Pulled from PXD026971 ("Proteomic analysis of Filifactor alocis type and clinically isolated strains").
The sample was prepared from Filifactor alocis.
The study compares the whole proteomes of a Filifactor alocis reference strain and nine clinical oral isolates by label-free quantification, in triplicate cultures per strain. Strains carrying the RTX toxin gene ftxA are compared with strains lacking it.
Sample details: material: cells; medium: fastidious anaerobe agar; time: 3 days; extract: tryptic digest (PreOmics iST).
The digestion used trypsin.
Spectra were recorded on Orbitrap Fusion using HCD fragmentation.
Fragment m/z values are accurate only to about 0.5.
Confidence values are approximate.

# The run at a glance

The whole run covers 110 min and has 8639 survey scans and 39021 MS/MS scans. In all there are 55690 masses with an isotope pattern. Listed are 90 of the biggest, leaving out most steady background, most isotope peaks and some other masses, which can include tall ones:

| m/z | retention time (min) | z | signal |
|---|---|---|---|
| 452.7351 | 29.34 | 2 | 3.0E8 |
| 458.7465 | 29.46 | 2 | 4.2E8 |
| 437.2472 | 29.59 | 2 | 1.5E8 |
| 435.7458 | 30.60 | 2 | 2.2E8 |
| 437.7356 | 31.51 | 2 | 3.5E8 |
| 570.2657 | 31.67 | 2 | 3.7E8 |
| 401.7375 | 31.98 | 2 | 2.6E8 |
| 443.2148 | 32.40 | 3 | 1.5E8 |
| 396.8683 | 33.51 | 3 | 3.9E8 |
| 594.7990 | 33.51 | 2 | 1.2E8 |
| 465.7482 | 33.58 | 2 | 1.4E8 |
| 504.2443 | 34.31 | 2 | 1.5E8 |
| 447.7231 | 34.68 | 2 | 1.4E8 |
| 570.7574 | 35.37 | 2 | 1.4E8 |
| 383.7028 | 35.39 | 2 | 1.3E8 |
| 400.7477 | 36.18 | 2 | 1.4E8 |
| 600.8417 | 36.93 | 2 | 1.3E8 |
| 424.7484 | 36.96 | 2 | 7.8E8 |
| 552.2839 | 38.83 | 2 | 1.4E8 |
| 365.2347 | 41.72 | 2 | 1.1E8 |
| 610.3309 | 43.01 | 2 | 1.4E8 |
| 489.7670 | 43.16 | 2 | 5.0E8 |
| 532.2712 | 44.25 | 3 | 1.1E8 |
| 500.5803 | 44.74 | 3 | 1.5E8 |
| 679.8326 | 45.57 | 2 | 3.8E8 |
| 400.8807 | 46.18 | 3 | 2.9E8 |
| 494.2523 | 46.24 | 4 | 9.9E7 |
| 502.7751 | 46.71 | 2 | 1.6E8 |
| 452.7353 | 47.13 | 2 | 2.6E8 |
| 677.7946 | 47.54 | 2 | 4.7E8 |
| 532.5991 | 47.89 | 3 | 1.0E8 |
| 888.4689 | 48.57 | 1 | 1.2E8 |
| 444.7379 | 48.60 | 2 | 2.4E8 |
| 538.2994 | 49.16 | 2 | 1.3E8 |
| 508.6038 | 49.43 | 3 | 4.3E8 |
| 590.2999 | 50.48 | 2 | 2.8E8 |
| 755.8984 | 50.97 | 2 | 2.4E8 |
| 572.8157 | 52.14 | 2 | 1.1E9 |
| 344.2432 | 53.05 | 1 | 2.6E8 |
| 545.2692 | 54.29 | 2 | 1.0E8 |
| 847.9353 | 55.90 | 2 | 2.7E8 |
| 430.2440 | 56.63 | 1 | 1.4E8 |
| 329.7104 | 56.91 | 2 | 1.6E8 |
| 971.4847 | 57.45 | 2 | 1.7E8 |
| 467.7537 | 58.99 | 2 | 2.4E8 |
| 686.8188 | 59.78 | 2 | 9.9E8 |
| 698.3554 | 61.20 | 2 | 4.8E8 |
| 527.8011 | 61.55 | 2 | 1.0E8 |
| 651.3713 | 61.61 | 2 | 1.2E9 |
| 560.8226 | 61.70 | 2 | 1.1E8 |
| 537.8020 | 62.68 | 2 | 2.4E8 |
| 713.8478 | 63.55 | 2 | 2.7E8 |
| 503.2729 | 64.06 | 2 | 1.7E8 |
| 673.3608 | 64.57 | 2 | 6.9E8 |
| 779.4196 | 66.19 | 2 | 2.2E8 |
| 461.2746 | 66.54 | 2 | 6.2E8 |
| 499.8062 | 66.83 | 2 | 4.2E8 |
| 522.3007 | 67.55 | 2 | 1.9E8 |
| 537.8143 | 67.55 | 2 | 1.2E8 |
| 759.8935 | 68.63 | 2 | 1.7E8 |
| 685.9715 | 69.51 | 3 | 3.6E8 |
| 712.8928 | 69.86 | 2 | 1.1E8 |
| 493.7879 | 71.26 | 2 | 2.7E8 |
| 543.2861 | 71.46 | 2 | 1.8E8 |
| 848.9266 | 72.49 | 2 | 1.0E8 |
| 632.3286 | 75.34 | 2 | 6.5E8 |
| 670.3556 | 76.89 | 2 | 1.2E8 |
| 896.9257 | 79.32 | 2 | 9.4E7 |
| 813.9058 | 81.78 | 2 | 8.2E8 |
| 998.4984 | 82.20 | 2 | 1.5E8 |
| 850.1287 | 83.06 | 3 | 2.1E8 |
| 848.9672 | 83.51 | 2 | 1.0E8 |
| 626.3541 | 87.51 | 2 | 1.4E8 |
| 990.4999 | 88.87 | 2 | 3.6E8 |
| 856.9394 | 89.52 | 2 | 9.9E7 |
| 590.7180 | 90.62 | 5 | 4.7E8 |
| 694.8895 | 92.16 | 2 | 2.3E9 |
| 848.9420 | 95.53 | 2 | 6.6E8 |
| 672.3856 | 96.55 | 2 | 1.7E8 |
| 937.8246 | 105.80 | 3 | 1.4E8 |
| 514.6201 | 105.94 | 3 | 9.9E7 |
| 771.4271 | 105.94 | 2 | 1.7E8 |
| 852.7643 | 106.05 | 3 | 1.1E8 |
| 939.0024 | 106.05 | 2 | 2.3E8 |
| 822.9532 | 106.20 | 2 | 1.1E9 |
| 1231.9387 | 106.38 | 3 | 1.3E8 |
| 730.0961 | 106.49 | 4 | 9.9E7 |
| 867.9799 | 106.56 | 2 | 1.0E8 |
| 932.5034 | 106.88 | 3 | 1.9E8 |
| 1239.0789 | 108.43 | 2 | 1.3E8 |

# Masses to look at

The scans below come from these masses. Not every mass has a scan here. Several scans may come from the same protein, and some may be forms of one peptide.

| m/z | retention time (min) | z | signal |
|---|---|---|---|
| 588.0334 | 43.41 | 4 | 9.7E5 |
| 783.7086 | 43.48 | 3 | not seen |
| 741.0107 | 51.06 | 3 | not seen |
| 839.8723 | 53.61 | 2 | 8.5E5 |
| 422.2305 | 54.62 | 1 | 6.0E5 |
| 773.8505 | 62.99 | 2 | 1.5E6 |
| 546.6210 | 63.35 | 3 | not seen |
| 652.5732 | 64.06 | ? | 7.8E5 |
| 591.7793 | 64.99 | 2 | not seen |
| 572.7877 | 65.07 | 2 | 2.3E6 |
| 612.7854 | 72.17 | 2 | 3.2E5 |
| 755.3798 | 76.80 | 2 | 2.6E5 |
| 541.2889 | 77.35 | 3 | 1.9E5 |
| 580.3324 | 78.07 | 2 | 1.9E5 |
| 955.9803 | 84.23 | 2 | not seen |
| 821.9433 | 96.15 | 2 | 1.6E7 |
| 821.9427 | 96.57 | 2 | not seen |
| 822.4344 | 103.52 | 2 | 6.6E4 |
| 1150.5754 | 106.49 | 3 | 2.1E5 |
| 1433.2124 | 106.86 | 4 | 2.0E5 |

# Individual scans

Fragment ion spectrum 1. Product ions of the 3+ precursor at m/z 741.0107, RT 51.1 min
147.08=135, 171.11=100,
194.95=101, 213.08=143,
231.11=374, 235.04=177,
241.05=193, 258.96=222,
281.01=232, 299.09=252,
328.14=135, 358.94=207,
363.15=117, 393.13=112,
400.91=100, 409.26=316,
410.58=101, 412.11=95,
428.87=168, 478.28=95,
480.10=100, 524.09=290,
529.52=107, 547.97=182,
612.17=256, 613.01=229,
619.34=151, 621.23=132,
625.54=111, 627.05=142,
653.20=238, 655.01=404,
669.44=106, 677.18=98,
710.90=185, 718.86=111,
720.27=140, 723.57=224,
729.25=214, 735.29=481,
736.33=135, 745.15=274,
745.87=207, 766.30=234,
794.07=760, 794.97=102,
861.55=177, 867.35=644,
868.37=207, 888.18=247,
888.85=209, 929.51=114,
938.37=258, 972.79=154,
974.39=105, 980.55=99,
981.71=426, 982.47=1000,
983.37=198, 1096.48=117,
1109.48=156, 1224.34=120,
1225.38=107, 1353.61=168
Identified fragments: y(13)++ 794.07; y(7) 867.35; prec-H2O+++ 735.29; y(17)++ 981.71; y(17)+++ 655.01; a(2) 231.11; y(3) 409.26; y(4) 524.09; y(16)++ 938.37; y(15)++ 888.18; y(5) 653.20; y(6) 766.30; b(2) 258.96; y(7) M+1 868.37; b(2)-H2O 241.05; y(9) 1109.48; y(1) 147.08; b(3)-H2O 328.14; b(11)++ 621.23; y(16)-H2O++ 929.51; b(17)++ or y(8) 980.55
Sequences that fit:
  EESTSTPHKDEITIEDFDK: very strong
Protein: Methionine--tRNA ligase (metG, D6GRZ5)

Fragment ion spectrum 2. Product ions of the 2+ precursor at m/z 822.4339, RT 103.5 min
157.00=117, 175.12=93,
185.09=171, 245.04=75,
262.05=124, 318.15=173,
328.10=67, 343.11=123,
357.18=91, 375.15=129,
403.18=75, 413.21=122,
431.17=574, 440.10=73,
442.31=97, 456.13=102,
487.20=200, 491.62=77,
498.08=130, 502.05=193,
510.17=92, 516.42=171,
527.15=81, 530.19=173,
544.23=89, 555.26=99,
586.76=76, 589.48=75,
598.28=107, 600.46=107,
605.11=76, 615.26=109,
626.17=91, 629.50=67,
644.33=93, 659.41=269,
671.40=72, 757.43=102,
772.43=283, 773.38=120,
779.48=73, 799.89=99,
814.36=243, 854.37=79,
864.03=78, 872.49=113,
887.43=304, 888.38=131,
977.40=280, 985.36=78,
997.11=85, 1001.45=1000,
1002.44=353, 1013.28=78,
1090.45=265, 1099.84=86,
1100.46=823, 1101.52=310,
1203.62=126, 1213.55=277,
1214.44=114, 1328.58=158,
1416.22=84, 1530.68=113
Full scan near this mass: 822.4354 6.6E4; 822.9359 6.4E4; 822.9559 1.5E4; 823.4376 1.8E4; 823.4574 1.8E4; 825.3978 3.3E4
Identified fragments: y(9) 1001.45; y(10) 1100.46; b(4) 431.17; y(9) M+1 1002.44; y(10) M+1 1101.52; y(8) 887.43; y(7) 772.43; y(11) 1213.55; y(6) 659.41; y(12) 1328.58; y(8) M+1 888.38; y(3) 375.15; y(2) 262.05; b(4)-H2O 413.21; y(7) M+1 773.38; y(1)-H2O 157.00; y(11) M+1 1214.44; b(8) 872.49; y(14) 1530.68; a(6) 615.26; b(7) 757.43; y(1) 175.12; y(3)-H2O 357.18; b(6)-NH3 626.17; b(5) 544.23; b(5)-NH3 527.15; b(8)-H2O 854.37; b(9) 985.36; a(4) 403.18; y(2)-NH3 245.04
Sequences that fit:
  IN(deam)SDLVNDLGNLLSR: very strong
Protein: Methionine--tRNA ligase (metG, D6GRZ5)

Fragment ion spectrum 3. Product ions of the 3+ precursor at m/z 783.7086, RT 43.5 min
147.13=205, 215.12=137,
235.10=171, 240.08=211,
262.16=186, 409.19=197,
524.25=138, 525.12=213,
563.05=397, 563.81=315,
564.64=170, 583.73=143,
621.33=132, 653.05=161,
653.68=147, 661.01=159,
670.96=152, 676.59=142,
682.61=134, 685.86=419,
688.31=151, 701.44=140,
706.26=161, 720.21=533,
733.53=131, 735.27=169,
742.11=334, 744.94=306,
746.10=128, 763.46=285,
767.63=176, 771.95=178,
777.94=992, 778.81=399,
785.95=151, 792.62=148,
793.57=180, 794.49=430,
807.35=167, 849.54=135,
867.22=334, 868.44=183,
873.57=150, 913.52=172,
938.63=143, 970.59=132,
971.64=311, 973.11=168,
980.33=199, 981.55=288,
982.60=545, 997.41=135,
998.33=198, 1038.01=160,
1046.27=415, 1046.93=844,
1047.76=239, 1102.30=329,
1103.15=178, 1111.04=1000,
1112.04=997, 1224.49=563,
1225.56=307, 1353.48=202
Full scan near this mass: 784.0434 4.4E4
Relative to scan 1, this peptide measures about 128.09 Da heavier. Shared peaks include that scan's y(1), y(3), y(4), y(5), y(7) and y(16)++.
Identified fragments: y(19)++ 1111.04; prec-H2O+++ 777.94; y(18)++ 1046.93; y(10) 1224.49; b(10)++ 563.05; y(7) 867.22; b(13)++ 742.11; b(19)++ 1102.30; y(10) M+1 1225.56; b(7) 763.46; b(2)-H2O 240.08; y(1) 147.13; y(8) or b(9)-NH3 980.33; y(3) 409.19; y(2) 262.16; b(16)++ 913.52; y(17)-H2O++ 973.11; y(5) 653.05; b(14)++ 792.62; y(16)++ 938.63; y(4) 524.25; b(9) 997.41
Sequences that fit:
  KEESTSTPHKDEITIEDFDK: very strong
Protein: Methionine--tRNA ligase (metG, D6GRZ5)

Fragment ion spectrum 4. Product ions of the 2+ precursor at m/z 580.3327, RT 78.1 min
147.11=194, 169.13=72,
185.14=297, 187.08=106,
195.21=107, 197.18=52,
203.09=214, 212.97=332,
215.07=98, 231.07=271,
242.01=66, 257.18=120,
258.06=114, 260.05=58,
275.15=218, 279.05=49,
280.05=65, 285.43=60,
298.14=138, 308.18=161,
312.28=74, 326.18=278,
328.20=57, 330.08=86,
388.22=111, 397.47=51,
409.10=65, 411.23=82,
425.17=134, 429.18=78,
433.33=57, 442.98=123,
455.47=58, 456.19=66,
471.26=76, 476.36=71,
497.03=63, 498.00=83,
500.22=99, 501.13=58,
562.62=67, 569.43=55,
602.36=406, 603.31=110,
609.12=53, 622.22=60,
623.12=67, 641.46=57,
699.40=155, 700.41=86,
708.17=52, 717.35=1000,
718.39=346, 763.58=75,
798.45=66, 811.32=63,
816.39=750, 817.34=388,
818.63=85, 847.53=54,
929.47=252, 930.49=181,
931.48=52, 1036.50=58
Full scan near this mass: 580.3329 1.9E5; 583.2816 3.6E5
Identified fragments: y(6) 717.35; y(7) 816.39; y(5) 602.36; y(7) M+1 817.34; y(6) M+1 718.39; b(2)-H2O 212.97; b(3)-H2O 326.18; b(2) 231.07; y(8) 929.47; y(2) 275.15; a(2) 203.09; y(1) 147.11; y(8) M+1 930.49; y(6)-H2O 699.40; b(4)-H2O 425.17; y(2)-H2O 257.18; y(3) 388.22; y(5) M+1 603.31; y(6)-H2O M+1 700.41; y(7)-H2O 798.45
Sequences that fit:
  ETIVDTLLQK: very strong
Protein: Six-Cys-in-45 modification radical SAM protein (HMPREF0389_00104, D6GR99)

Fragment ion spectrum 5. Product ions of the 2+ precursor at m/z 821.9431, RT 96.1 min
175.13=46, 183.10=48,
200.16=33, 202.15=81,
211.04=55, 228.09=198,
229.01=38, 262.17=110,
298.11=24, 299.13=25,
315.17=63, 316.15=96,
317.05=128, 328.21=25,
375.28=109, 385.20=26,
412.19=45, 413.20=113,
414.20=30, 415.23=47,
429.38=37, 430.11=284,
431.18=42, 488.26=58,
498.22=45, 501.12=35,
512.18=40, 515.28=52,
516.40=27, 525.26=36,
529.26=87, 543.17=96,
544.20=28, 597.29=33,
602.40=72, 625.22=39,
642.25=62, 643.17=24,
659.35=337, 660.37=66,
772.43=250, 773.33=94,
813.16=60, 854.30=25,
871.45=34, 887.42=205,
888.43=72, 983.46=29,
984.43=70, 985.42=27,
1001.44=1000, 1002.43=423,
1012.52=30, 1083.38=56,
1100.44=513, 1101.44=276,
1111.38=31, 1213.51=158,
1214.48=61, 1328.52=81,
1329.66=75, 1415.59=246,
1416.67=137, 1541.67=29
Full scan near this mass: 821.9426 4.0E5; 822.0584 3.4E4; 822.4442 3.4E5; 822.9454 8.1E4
Against scan 2, this peptide measures about 0.98 Da lighter. Recurring here: scan 2's y(3), y(6), y(7), y(8), y(9), y(10), y(11) and y(12).
Identified fragments: y(9) 1001.44; y(10) 1100.44; y(9) M+1 1002.43; y(6) 659.35; b(4) 430.11; y(10) M+1 1101.44; y(7) 772.43; y(13) 1415.59; y(8) 887.42; b(2) 228.09; y(11) 1213.51; y(13) M+1 1416.67; b(4)-NH3 413.20; y(2) 262.17; y(3) 375.28; b(5) 543.17; y(7) M+1 773.33; y(12) 1328.52; y(12) M+1 1329.66; y(8) M+1 888.43; y(5) 602.40; y(6) M+1 660.37; b(3) 315.17; y(11) M+1 1214.48; y(4) 488.26; y(10)-NH3 1083.38; b(2)-NH3 211.04; a(5) 515.28; y(1) 175.13; b(4)-H2O 412.19; b(4) M+1 431.18; b(6)-NH3 625.22; b(5)-H2O 525.26; y(9)++ 501.12; b(8) 871.45; a(2) 200.16; b(4)-NH3 M+1 414.20; y(9)-H2O 983.46; b(5) M+1 544.20; b(8)-NH3 854.30; b(3)-NH3 298.11
Sequences that fit:
  INSDLVNDLGNLLSR: very strong
Protein: Methionine--tRNA ligase (metG, D6GRZ5)

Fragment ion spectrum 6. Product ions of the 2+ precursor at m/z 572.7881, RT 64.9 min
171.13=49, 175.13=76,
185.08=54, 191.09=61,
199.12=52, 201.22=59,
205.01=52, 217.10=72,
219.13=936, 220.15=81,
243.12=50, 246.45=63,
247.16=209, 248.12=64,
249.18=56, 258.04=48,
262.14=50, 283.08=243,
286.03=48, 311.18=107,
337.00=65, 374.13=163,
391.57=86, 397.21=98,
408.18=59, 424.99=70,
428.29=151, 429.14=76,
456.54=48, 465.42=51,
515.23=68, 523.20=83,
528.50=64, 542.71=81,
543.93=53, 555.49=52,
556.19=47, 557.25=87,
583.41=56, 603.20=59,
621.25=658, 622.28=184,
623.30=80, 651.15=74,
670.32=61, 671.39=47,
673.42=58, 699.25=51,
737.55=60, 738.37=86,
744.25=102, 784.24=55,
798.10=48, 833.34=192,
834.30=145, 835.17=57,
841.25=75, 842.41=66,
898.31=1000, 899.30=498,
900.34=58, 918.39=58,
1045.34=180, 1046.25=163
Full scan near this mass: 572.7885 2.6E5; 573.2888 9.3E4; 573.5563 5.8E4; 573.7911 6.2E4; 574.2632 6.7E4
Identified fragments: y(8) 898.31; a(2) 219.13; y(5) 621.25; y(8) M+1 899.30; b(2) 247.16; y(5) M+1 622.28; y(9) 1045.34; y(5)++ 311.18; y(9)++ 523.20; y(7) 841.25; y(6) 784.24; b(3)-H2O 286.03
Sequences that fit:
  VFGGYPFETK: very strong
Protein: Methionine--tRNA ligase (metG, D6GRZ5)

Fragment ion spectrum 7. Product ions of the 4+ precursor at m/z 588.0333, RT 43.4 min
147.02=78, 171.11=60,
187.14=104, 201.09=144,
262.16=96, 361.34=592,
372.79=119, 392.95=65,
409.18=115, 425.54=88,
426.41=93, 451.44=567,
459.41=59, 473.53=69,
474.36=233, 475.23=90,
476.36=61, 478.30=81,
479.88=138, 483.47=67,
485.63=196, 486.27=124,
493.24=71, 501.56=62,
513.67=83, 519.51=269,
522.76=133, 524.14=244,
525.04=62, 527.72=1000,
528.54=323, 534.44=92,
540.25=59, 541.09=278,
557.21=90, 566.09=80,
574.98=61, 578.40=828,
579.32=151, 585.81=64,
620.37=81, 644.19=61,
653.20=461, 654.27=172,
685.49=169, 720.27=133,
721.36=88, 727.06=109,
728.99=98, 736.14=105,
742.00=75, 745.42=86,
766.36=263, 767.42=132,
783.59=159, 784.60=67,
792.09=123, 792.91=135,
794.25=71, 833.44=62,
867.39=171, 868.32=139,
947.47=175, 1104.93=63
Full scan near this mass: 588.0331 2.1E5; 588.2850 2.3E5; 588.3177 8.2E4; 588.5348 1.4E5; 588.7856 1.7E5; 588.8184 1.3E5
Same neutral mass as scan 3, in a different charge state and at about the same time. The peaks in common include scan 3's b(13)++, y(1), y(2), y(3), y(4), y(5) and y(7).
Identified fragments: b(12)-H2O+++ or y(11)+++ 451.44; y(5) 653.20; y(6) 766.36; y(4) 524.14; b(4) 474.36; y(5) M+1 654.27; y(7) 867.39; b(12)++ 685.49; b(14)-H2O++ 783.59; y(6) M+1 767.42; y(3) 409.18; y(2) 262.16; b(5)-H2O 557.21; b(4) M+1 475.23; y(12)++ or b(7)-H2O 745.42; y(1) 147.02; b(13)++ 742.00; y(13)++ 794.25; y(4) M+1 525.04; b(6)-H2O 644.19
Sequences that fit:
  KEESTSTPHKDEITIEDFDK: very strong
Protein: Methionine--tRNA ligase (metG, D6GRZ5)

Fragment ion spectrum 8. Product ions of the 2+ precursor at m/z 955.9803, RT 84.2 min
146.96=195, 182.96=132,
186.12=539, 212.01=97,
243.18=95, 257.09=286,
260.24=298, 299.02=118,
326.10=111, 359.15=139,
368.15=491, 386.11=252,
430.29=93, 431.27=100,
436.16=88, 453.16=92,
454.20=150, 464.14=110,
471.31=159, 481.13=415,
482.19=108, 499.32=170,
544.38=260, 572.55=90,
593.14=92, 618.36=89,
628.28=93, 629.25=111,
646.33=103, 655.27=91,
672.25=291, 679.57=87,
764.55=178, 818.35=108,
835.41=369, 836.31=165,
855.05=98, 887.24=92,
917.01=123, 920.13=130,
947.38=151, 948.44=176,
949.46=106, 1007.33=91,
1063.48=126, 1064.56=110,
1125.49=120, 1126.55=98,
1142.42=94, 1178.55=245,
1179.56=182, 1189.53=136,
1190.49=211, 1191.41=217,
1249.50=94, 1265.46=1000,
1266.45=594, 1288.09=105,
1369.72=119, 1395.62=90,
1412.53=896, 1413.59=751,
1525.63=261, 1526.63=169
Identified fragments: y(11) 1265.46; y(12) 1412.53; y(12) M+1 1413.59; y(11) M+1 1266.45; b(4)-H2O 368.15; b(5)-H2O 481.13; y(7) 835.41; y(2) 260.24; y(6) 672.25; y(13) 1525.63; y(5) 544.38; b(4) 386.11; y(10) 1178.55; y(1) 146.96; y(10) M+1 1179.56; y(8) 948.44; b(5) 499.32; y(13) M+1 1526.63; y(7) M+1 836.31; a(5) 471.31; y(3) 359.15; b(2)-H2O 182.96; y(9) 1063.48; b(6)-NH3 629.25; y(7)-NH3 or y(14)-H2O++ 818.35; y(8) M+1 949.46; b(6) 646.33; y(2)-NH3 243.18; b(6)-H2O 628.28; y(4) 430.29; y(6)-NH3 655.27; y(12)-NH3 1395.62; a(6) 618.36
Sequences that fit:
  EAGQLFSDDIYQNAVLK: very strong
Protein: Six-Cys-in-45 modification radical SAM protein (HMPREF0389_00104, D6GR99)

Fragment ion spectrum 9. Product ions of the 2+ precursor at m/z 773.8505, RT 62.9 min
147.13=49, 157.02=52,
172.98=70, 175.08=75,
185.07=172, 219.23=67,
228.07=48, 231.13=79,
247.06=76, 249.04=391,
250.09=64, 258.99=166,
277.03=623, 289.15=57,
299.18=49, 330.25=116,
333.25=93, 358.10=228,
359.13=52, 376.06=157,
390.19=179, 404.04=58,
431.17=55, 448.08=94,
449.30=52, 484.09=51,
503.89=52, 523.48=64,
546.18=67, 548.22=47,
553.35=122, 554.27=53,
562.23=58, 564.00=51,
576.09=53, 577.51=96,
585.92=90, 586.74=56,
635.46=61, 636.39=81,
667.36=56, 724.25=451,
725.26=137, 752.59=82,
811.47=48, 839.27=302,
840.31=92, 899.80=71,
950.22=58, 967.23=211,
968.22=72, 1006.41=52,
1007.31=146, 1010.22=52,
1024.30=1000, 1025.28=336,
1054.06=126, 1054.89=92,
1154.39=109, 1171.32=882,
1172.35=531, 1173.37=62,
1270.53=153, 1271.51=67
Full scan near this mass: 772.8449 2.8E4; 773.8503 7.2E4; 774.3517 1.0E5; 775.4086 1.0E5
Identified fragments: y(9) 1024.30; y(10) 1171.32; b(2) 277.03; y(10) M+1 1172.35; y(6) 724.25; a(2) 249.04; y(9) M+1 1025.28; y(7) 839.27; b(3)-H2O 358.10; y(8) 967.23; y(3) 390.19; b(2)-H2O 258.99; b(3) 376.06; y(11) 1270.53; y(9)-NH3 1007.31; y(6) M+1 725.26; y(4) 553.35; y(10)-NH3 1154.39; y(7) M+1 840.31; y(1) 175.08; y(8) M+1 968.22; y(11) M+1 1271.51; b(5)-H2O 562.23; y(8)-NH3 950.22; y(2) 289.15; y(5) 667.36; y(4) M+1 554.27; y(9)-H2O 1006.41; y(1)-H2O 157.02; b(3)-H2O M+1 359.13; y(8)++ 484.09
Sequences that fit:
  EFVFGQDGNYTNR: very strong
Protein: Methionine--tRNA ligase (metG, D6GRZ5)

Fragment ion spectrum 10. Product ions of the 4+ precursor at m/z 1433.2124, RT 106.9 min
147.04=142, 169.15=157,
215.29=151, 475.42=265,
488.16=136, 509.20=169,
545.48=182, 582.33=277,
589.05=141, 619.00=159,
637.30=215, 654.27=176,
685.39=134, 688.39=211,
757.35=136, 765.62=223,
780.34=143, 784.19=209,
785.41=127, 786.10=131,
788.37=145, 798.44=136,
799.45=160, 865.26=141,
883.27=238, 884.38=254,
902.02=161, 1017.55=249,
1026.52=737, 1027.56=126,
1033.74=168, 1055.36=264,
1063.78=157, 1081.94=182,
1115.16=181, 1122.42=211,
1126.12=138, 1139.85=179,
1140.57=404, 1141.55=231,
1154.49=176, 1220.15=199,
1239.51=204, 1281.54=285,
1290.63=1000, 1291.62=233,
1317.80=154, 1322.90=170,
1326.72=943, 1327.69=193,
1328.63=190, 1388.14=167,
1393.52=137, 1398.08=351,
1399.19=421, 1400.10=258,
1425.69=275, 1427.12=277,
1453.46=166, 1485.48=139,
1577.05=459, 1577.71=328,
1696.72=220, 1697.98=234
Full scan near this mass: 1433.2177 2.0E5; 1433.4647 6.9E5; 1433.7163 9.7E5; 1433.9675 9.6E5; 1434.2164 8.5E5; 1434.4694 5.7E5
Identified fragments: nothing assigned
Sequences that fit: unknown

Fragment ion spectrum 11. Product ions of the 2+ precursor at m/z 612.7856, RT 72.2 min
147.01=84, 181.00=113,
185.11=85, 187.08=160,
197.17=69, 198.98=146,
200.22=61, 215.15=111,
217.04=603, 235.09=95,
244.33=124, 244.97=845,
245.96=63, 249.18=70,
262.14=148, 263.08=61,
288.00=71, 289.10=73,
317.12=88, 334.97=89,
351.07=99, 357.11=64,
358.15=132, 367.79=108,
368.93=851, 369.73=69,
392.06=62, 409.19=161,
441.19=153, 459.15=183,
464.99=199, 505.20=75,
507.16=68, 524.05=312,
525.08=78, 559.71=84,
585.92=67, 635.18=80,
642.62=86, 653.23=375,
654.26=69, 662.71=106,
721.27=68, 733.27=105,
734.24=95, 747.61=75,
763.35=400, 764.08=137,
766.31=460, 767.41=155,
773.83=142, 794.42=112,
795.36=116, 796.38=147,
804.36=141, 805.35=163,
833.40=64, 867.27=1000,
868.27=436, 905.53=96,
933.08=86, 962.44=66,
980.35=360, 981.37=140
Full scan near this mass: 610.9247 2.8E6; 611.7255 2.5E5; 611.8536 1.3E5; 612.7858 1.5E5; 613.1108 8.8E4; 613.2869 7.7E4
Against scan 1, this peptide measures about 996.45 Da lighter. Recurring here: scan 1's y(1), y(3), y(4), y(5), y(6) and y(7).
Identified fragments: y(7) 867.27; b(2) 244.97; a(2) 217.04; y(6) 766.31; y(7) M+1 868.27; y(5) 653.23; y(8) 980.35; y(4) 524.05; b(4) 459.15; y(3) 409.19; y(6) M+1 767.41; b(4)-H2O 441.19; y(2) 262.14; y(8) M+1 981.37; b(3) 358.15; y(1) 147.01; y(5)-H2O 635.18; y(4) M+1 525.08; y(5) M+1 654.26; y(4)-NH3 507.16; y(8)-H2O 962.44; y(3)-NH3 392.06
Sequences that fit:
  DEITIEDFDK: very strong
Protein: Methionine--tRNA ligase (metG, D6GRZ5)

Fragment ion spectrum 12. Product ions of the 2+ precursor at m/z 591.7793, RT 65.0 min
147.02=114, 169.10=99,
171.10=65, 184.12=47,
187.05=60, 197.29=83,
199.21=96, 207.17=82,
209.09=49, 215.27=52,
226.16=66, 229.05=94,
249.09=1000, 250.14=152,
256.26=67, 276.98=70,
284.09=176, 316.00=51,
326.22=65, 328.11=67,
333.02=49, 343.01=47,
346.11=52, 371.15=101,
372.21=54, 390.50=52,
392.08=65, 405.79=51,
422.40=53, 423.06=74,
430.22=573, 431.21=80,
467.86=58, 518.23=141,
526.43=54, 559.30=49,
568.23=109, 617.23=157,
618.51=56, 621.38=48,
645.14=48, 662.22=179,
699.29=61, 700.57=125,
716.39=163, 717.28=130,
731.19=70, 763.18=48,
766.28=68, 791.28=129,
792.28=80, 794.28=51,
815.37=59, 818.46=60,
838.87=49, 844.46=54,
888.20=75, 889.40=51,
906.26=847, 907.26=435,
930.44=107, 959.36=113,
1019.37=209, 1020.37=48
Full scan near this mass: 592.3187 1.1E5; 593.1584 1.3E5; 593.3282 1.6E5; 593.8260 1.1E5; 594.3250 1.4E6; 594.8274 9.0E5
Identified fragments: a(2) 249.09; y(7) 906.26; y(3) 430.22; y(7) M+1 907.26; y(8) 1019.37; y(5) 662.22; y(6) 791.28; y(1) 147.02; y(6) M+1 792.28; y(3) M+1 431.21; b(2) 276.98; b(3) 392.08; y(2)-NH3 316.00; y(2) 333.02; y(5)-NH3 645.14; y(8) M+1 1020.37
Sequences that fit:
  YIDETMPWK: very strong
Protein: Methionine--tRNA ligase (metG, D6GRZ5)

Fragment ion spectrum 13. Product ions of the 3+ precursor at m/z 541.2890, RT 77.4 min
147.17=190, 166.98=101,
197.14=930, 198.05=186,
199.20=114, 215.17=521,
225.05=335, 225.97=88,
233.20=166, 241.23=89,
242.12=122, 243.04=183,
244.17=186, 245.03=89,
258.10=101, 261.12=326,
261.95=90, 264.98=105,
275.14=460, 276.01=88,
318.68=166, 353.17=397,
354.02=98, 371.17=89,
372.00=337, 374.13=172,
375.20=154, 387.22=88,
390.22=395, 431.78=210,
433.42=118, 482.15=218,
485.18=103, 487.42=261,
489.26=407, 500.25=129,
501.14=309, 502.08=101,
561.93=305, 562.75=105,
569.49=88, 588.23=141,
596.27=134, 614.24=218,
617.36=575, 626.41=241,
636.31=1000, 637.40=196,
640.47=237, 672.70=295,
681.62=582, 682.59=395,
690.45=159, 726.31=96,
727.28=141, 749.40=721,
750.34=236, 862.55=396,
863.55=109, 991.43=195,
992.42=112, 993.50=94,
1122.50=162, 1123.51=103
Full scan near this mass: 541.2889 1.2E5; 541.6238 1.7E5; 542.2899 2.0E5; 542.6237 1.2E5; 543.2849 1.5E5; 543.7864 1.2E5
Identified fragments: y(5) 636.31; y(6) 749.40; a(2) 215.17; y(2) 275.14; y(4) 489.26; b(3)-H2O 353.17; y(7) 862.55; y(3) 390.22; b(2)-H2O 225.05; y(9)++ 561.93; y(8)-H2O++ 487.42; y(10)++ 626.41; y(6) M+1 750.34; b(5)-NH3 614.24; b(4)-H2O 482.15; y(7)++ 431.78; y(5) M+1 637.40; y(8) 991.43; y(1) 147.17; b(2) 243.04; y(5)++ 318.68; y(9) 1122.50; y(11)++ 690.45; b(4) 500.25; y(8) M+1 992.42; y(7) M+1 863.55; y(9) M+1 1123.51; y(2)-NH3 258.10; b(3)-H2O M+1 354.02; b(3) 371.17
Sequences that fit:
  ELQEMELLFVDKK: very strong
Protein: Methionine--tRNA ligase (metG, D6GRZ5)

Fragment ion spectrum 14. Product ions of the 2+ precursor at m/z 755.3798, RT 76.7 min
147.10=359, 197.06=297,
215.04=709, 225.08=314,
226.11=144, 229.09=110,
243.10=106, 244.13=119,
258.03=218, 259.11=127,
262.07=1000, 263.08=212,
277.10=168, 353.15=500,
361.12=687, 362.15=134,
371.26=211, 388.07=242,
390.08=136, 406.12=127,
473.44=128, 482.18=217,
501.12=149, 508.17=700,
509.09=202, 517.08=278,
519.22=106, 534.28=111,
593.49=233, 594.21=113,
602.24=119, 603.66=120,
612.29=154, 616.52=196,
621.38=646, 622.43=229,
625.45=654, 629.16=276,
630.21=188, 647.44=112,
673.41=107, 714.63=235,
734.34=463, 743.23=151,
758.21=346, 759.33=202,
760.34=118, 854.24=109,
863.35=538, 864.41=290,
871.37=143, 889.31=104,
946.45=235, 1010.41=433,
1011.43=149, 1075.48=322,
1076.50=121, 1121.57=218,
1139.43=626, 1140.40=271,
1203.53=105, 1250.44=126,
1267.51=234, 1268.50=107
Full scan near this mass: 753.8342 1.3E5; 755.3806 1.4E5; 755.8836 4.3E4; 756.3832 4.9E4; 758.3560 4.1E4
Compared with scan 13, this peptide measures about 112.10 Da lighter. Shared peaks include scan 13's b(2) and y(1). Moved by the same mass: that scan's y(9) to 1010.41 (y(8) here).
Identified fragments: y(2) 262.07; a(2) 215.04; y(4) 508.17; y(3) 361.12; y(5) 621.38; y(9) 1139.43; y(7) 863.35; b(3)-H2O 353.15; y(6) 734.34; y(8) 1010.41; y(1) 147.10; b(6)-H2O 758.21; b(2)-H2O 225.08; y(7) M+1 864.41; b(5)-H2O 629.16; y(9) M+1 1140.40; y(10) 1267.51; y(5) M+1 622.43; b(4)-H2O 482.18; y(4) M+1 509.09; b(6)-H2O M+1 759.33; y(8) M+1 1011.43; b(7)-H2O 871.37; y(3) M+1 362.15; y(10) M+1 1268.50; b(2) 243.10; b(7) 889.31
Sequences that fit:
  ELQEM(ox)ELLFVDK: very strong
Protein: Methionine--tRNA ligase (metG, D6GRZ5)

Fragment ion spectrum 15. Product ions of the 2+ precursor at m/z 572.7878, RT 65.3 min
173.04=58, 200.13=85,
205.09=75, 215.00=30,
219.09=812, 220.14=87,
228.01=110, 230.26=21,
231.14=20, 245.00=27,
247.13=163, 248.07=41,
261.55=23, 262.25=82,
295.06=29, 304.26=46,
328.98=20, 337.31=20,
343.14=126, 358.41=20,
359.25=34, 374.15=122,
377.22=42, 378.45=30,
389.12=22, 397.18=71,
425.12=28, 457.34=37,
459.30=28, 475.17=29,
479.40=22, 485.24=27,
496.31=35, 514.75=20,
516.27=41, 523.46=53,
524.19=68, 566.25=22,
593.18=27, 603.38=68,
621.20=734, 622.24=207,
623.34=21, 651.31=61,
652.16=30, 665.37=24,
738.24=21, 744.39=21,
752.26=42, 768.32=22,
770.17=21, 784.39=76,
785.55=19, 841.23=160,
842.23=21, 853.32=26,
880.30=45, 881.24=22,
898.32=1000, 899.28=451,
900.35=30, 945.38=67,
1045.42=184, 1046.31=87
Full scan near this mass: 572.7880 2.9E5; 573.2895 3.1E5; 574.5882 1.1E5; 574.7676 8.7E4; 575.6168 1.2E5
The same precursor as scan 6 and at about the same time. Recurring here: that scan's b(2), y(6), y(7), y(8) and y(9).
Identified fragments: y(8) 898.32; a(2) 219.09; y(5) or b(6) 621.20; y(8) M+1 899.28; y(9) 1045.42; b(2) 247.13; y(7) 841.23; b(4)-H2O 343.14; y(9) M+1 1046.31; y(6) 784.39; y(3) 377.22; y(2) 248.07; b(7) 768.32; y(7) M+1 842.23; y(6) M+1 785.55
Sequences that fit:
  VFGGYPFETK: very strong
Protein: Methionine--tRNA ligase (metG, D6GRZ5)

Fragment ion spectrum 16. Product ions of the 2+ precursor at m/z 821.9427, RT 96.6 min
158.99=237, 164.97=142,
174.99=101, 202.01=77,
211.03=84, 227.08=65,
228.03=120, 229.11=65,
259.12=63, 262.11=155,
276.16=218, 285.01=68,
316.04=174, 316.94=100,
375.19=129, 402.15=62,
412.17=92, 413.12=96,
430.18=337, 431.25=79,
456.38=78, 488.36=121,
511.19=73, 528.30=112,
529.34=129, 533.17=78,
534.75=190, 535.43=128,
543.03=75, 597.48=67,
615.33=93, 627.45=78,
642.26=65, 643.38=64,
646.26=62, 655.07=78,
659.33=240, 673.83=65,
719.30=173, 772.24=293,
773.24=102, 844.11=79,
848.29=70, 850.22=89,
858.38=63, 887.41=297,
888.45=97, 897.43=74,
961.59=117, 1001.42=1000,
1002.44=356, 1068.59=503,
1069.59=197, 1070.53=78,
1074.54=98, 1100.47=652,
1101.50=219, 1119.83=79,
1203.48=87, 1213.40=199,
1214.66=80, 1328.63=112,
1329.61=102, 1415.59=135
Same precursor as scan 5 and at about the same time. Shared peaks include scan 5's y(4), y(6), y(7), y(8), y(9), y(10), y(12) and y(13).
Identified fragments: y(9) 1001.42; y(10) 1100.47; y(9) M+1 1002.44; b(4) 430.18; y(8) 887.41; y(7) 772.24; y(6) 659.33; y(10) M+1 1101.50; y(2) 262.11; y(13) 1415.59; y(3) 375.19; y(4) 488.36; b(2) 228.03; y(12) 1328.63; y(7) M+1 773.24; y(12) M+1 1329.61; y(1) 174.99; y(8) M+1 888.45; b(4)-NH3 413.12; b(4)-H2O 412.17; b(2)-NH3 211.03; b(4) M+1 431.25; a(4) 402.15
Sequences that fit:
  INSDLVNDLGNLLSR: very strong
Protein: Methionine--tRNA ligase (metG, D6GRZ5)

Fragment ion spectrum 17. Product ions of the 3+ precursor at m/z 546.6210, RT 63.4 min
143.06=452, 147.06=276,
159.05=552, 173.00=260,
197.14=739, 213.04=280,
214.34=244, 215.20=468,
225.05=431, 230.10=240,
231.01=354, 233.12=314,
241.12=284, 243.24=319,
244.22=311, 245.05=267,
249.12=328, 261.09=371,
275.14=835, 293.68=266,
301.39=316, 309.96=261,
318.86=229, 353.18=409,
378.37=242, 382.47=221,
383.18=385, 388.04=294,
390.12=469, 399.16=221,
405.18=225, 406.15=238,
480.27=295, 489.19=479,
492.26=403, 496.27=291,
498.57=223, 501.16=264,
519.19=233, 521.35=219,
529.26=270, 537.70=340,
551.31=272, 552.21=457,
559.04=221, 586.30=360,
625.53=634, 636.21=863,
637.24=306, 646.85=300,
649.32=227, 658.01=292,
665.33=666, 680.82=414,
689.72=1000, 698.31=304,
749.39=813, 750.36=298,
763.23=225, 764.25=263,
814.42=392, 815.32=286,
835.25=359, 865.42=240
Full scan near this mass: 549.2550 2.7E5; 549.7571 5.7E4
Compared with scan 13, the neutral mass is about 16.00 Da heavier. Recurring here: scan 13's y(1), y(2), y(3), y(4), y(5) and y(6). Moved by the same mass, divided by the ion's charge: scan 13's y(11)++ to 698.31.
Identified fragments: y(5) 636.21; y(2) 275.14; y(6) 749.39; y(4) 489.19; y(3) 390.12; b(2)-H2O 225.05; y(5) M+1 637.24; y(11)++ 698.31; y(6) M+1 750.36; y(8)++ 496.27; y(1) 147.06
Sequences that fit:
  ELQEM(ox)ELLFVDKK: very strong
Protein: Methionine--tRNA ligase (metG, D6GRZ5)

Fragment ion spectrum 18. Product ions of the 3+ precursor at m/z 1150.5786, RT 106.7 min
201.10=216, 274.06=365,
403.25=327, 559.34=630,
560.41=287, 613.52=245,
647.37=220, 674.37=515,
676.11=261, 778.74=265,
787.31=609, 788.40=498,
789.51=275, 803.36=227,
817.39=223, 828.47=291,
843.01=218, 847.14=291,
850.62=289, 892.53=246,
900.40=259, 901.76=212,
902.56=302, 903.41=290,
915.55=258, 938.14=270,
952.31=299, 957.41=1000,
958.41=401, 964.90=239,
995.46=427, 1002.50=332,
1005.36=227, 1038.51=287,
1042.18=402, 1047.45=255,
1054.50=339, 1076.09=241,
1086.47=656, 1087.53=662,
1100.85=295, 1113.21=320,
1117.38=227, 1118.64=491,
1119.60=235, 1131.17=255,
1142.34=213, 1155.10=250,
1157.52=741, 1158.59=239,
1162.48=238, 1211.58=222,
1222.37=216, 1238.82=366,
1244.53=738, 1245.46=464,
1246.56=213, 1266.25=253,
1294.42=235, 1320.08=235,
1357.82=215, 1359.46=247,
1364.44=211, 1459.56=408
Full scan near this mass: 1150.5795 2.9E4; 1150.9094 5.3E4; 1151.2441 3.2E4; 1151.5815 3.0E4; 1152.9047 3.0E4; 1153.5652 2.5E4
Identified fragments: y(9) 957.41; y(11) 1157.52; y(12) 1244.53; y(10) 1086.47; y(5) 559.34; y(7) 787.31; y(6) 674.37; y(12) M+1 1245.46; y(9) M+1 958.41; y(2) 274.06; y(3) 403.25; b(17)++ 847.14; y(5) M+1 560.41; b(7) 676.11; y(8) 900.40; b(21)++ 1047.45; y(11) M+1 1158.59
Sequences that fit:
  GVVSEGM(ox)ILSAATEDDTSLVTISAEGIIDGVEVR: strong
Protein: Methionine--tRNA ligase (metG, D6GRZ5)

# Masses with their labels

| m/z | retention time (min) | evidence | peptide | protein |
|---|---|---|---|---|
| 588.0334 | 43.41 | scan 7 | KEESTSTPHKDEITIEDFDK | metG |
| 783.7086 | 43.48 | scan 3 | KEESTSTPHKDEITIEDFDK | metG |
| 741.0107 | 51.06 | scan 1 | EESTSTPHKDEITIEDFDK | metG |
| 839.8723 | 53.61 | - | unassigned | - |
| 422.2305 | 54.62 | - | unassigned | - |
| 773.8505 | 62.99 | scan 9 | EFVFGQDGNYTNR | metG |
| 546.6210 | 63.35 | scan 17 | ELQEM(ox)ELLFVDKK | metG |
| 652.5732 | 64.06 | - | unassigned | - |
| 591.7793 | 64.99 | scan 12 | YIDETMPWK | metG |
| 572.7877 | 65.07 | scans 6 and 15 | VFGGYPFETK | metG |
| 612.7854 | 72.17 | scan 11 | DEITIEDFDK | metG |
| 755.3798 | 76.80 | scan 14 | ELQEM(ox)ELLFVDK | metG |
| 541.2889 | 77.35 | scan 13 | ELQEMELLFVDKK | metG |
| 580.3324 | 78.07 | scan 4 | ETIVDTLLQK | Six-Cys-in-45 modification radical SAM protein (D6GR99) |
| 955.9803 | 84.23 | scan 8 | EAGQLFSDDIYQNAVLK | Six-Cys-in-45 modification radical SAM protein (D6GR99) |
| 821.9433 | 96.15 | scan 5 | INSDLVNDLGNLLSR | metG |
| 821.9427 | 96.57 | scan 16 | INSDLVNDLGNLLSR | metG |
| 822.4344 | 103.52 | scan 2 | IN(deam)SDLVNDLGNLLSR | metG |
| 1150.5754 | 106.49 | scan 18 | GVVSEGM(ox)ILSAATEDDTSLVTISAEGIIDGVEVR | metG |
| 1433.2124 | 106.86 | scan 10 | unassigned | - |

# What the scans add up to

- Scans 1, 2, 3, 5, 6, 7, 9, 11, 12, 13, 14, 15, 16, 17 and 18: 10 peptides of Methionine--tRNA ligase (metG, D6GRZ5). These scans cover residues 327-339, 345-359, 422-430, 488-497, 513-544 and 609-642 of its 642 residues.
- Scans 4 and 8: 2 peptides of Six-Cys-in-45 modification radical SAM protein (HMPREF0389_00104, D6GR99). These scans cover residues 41-50 and 73-89 of its 462 residues.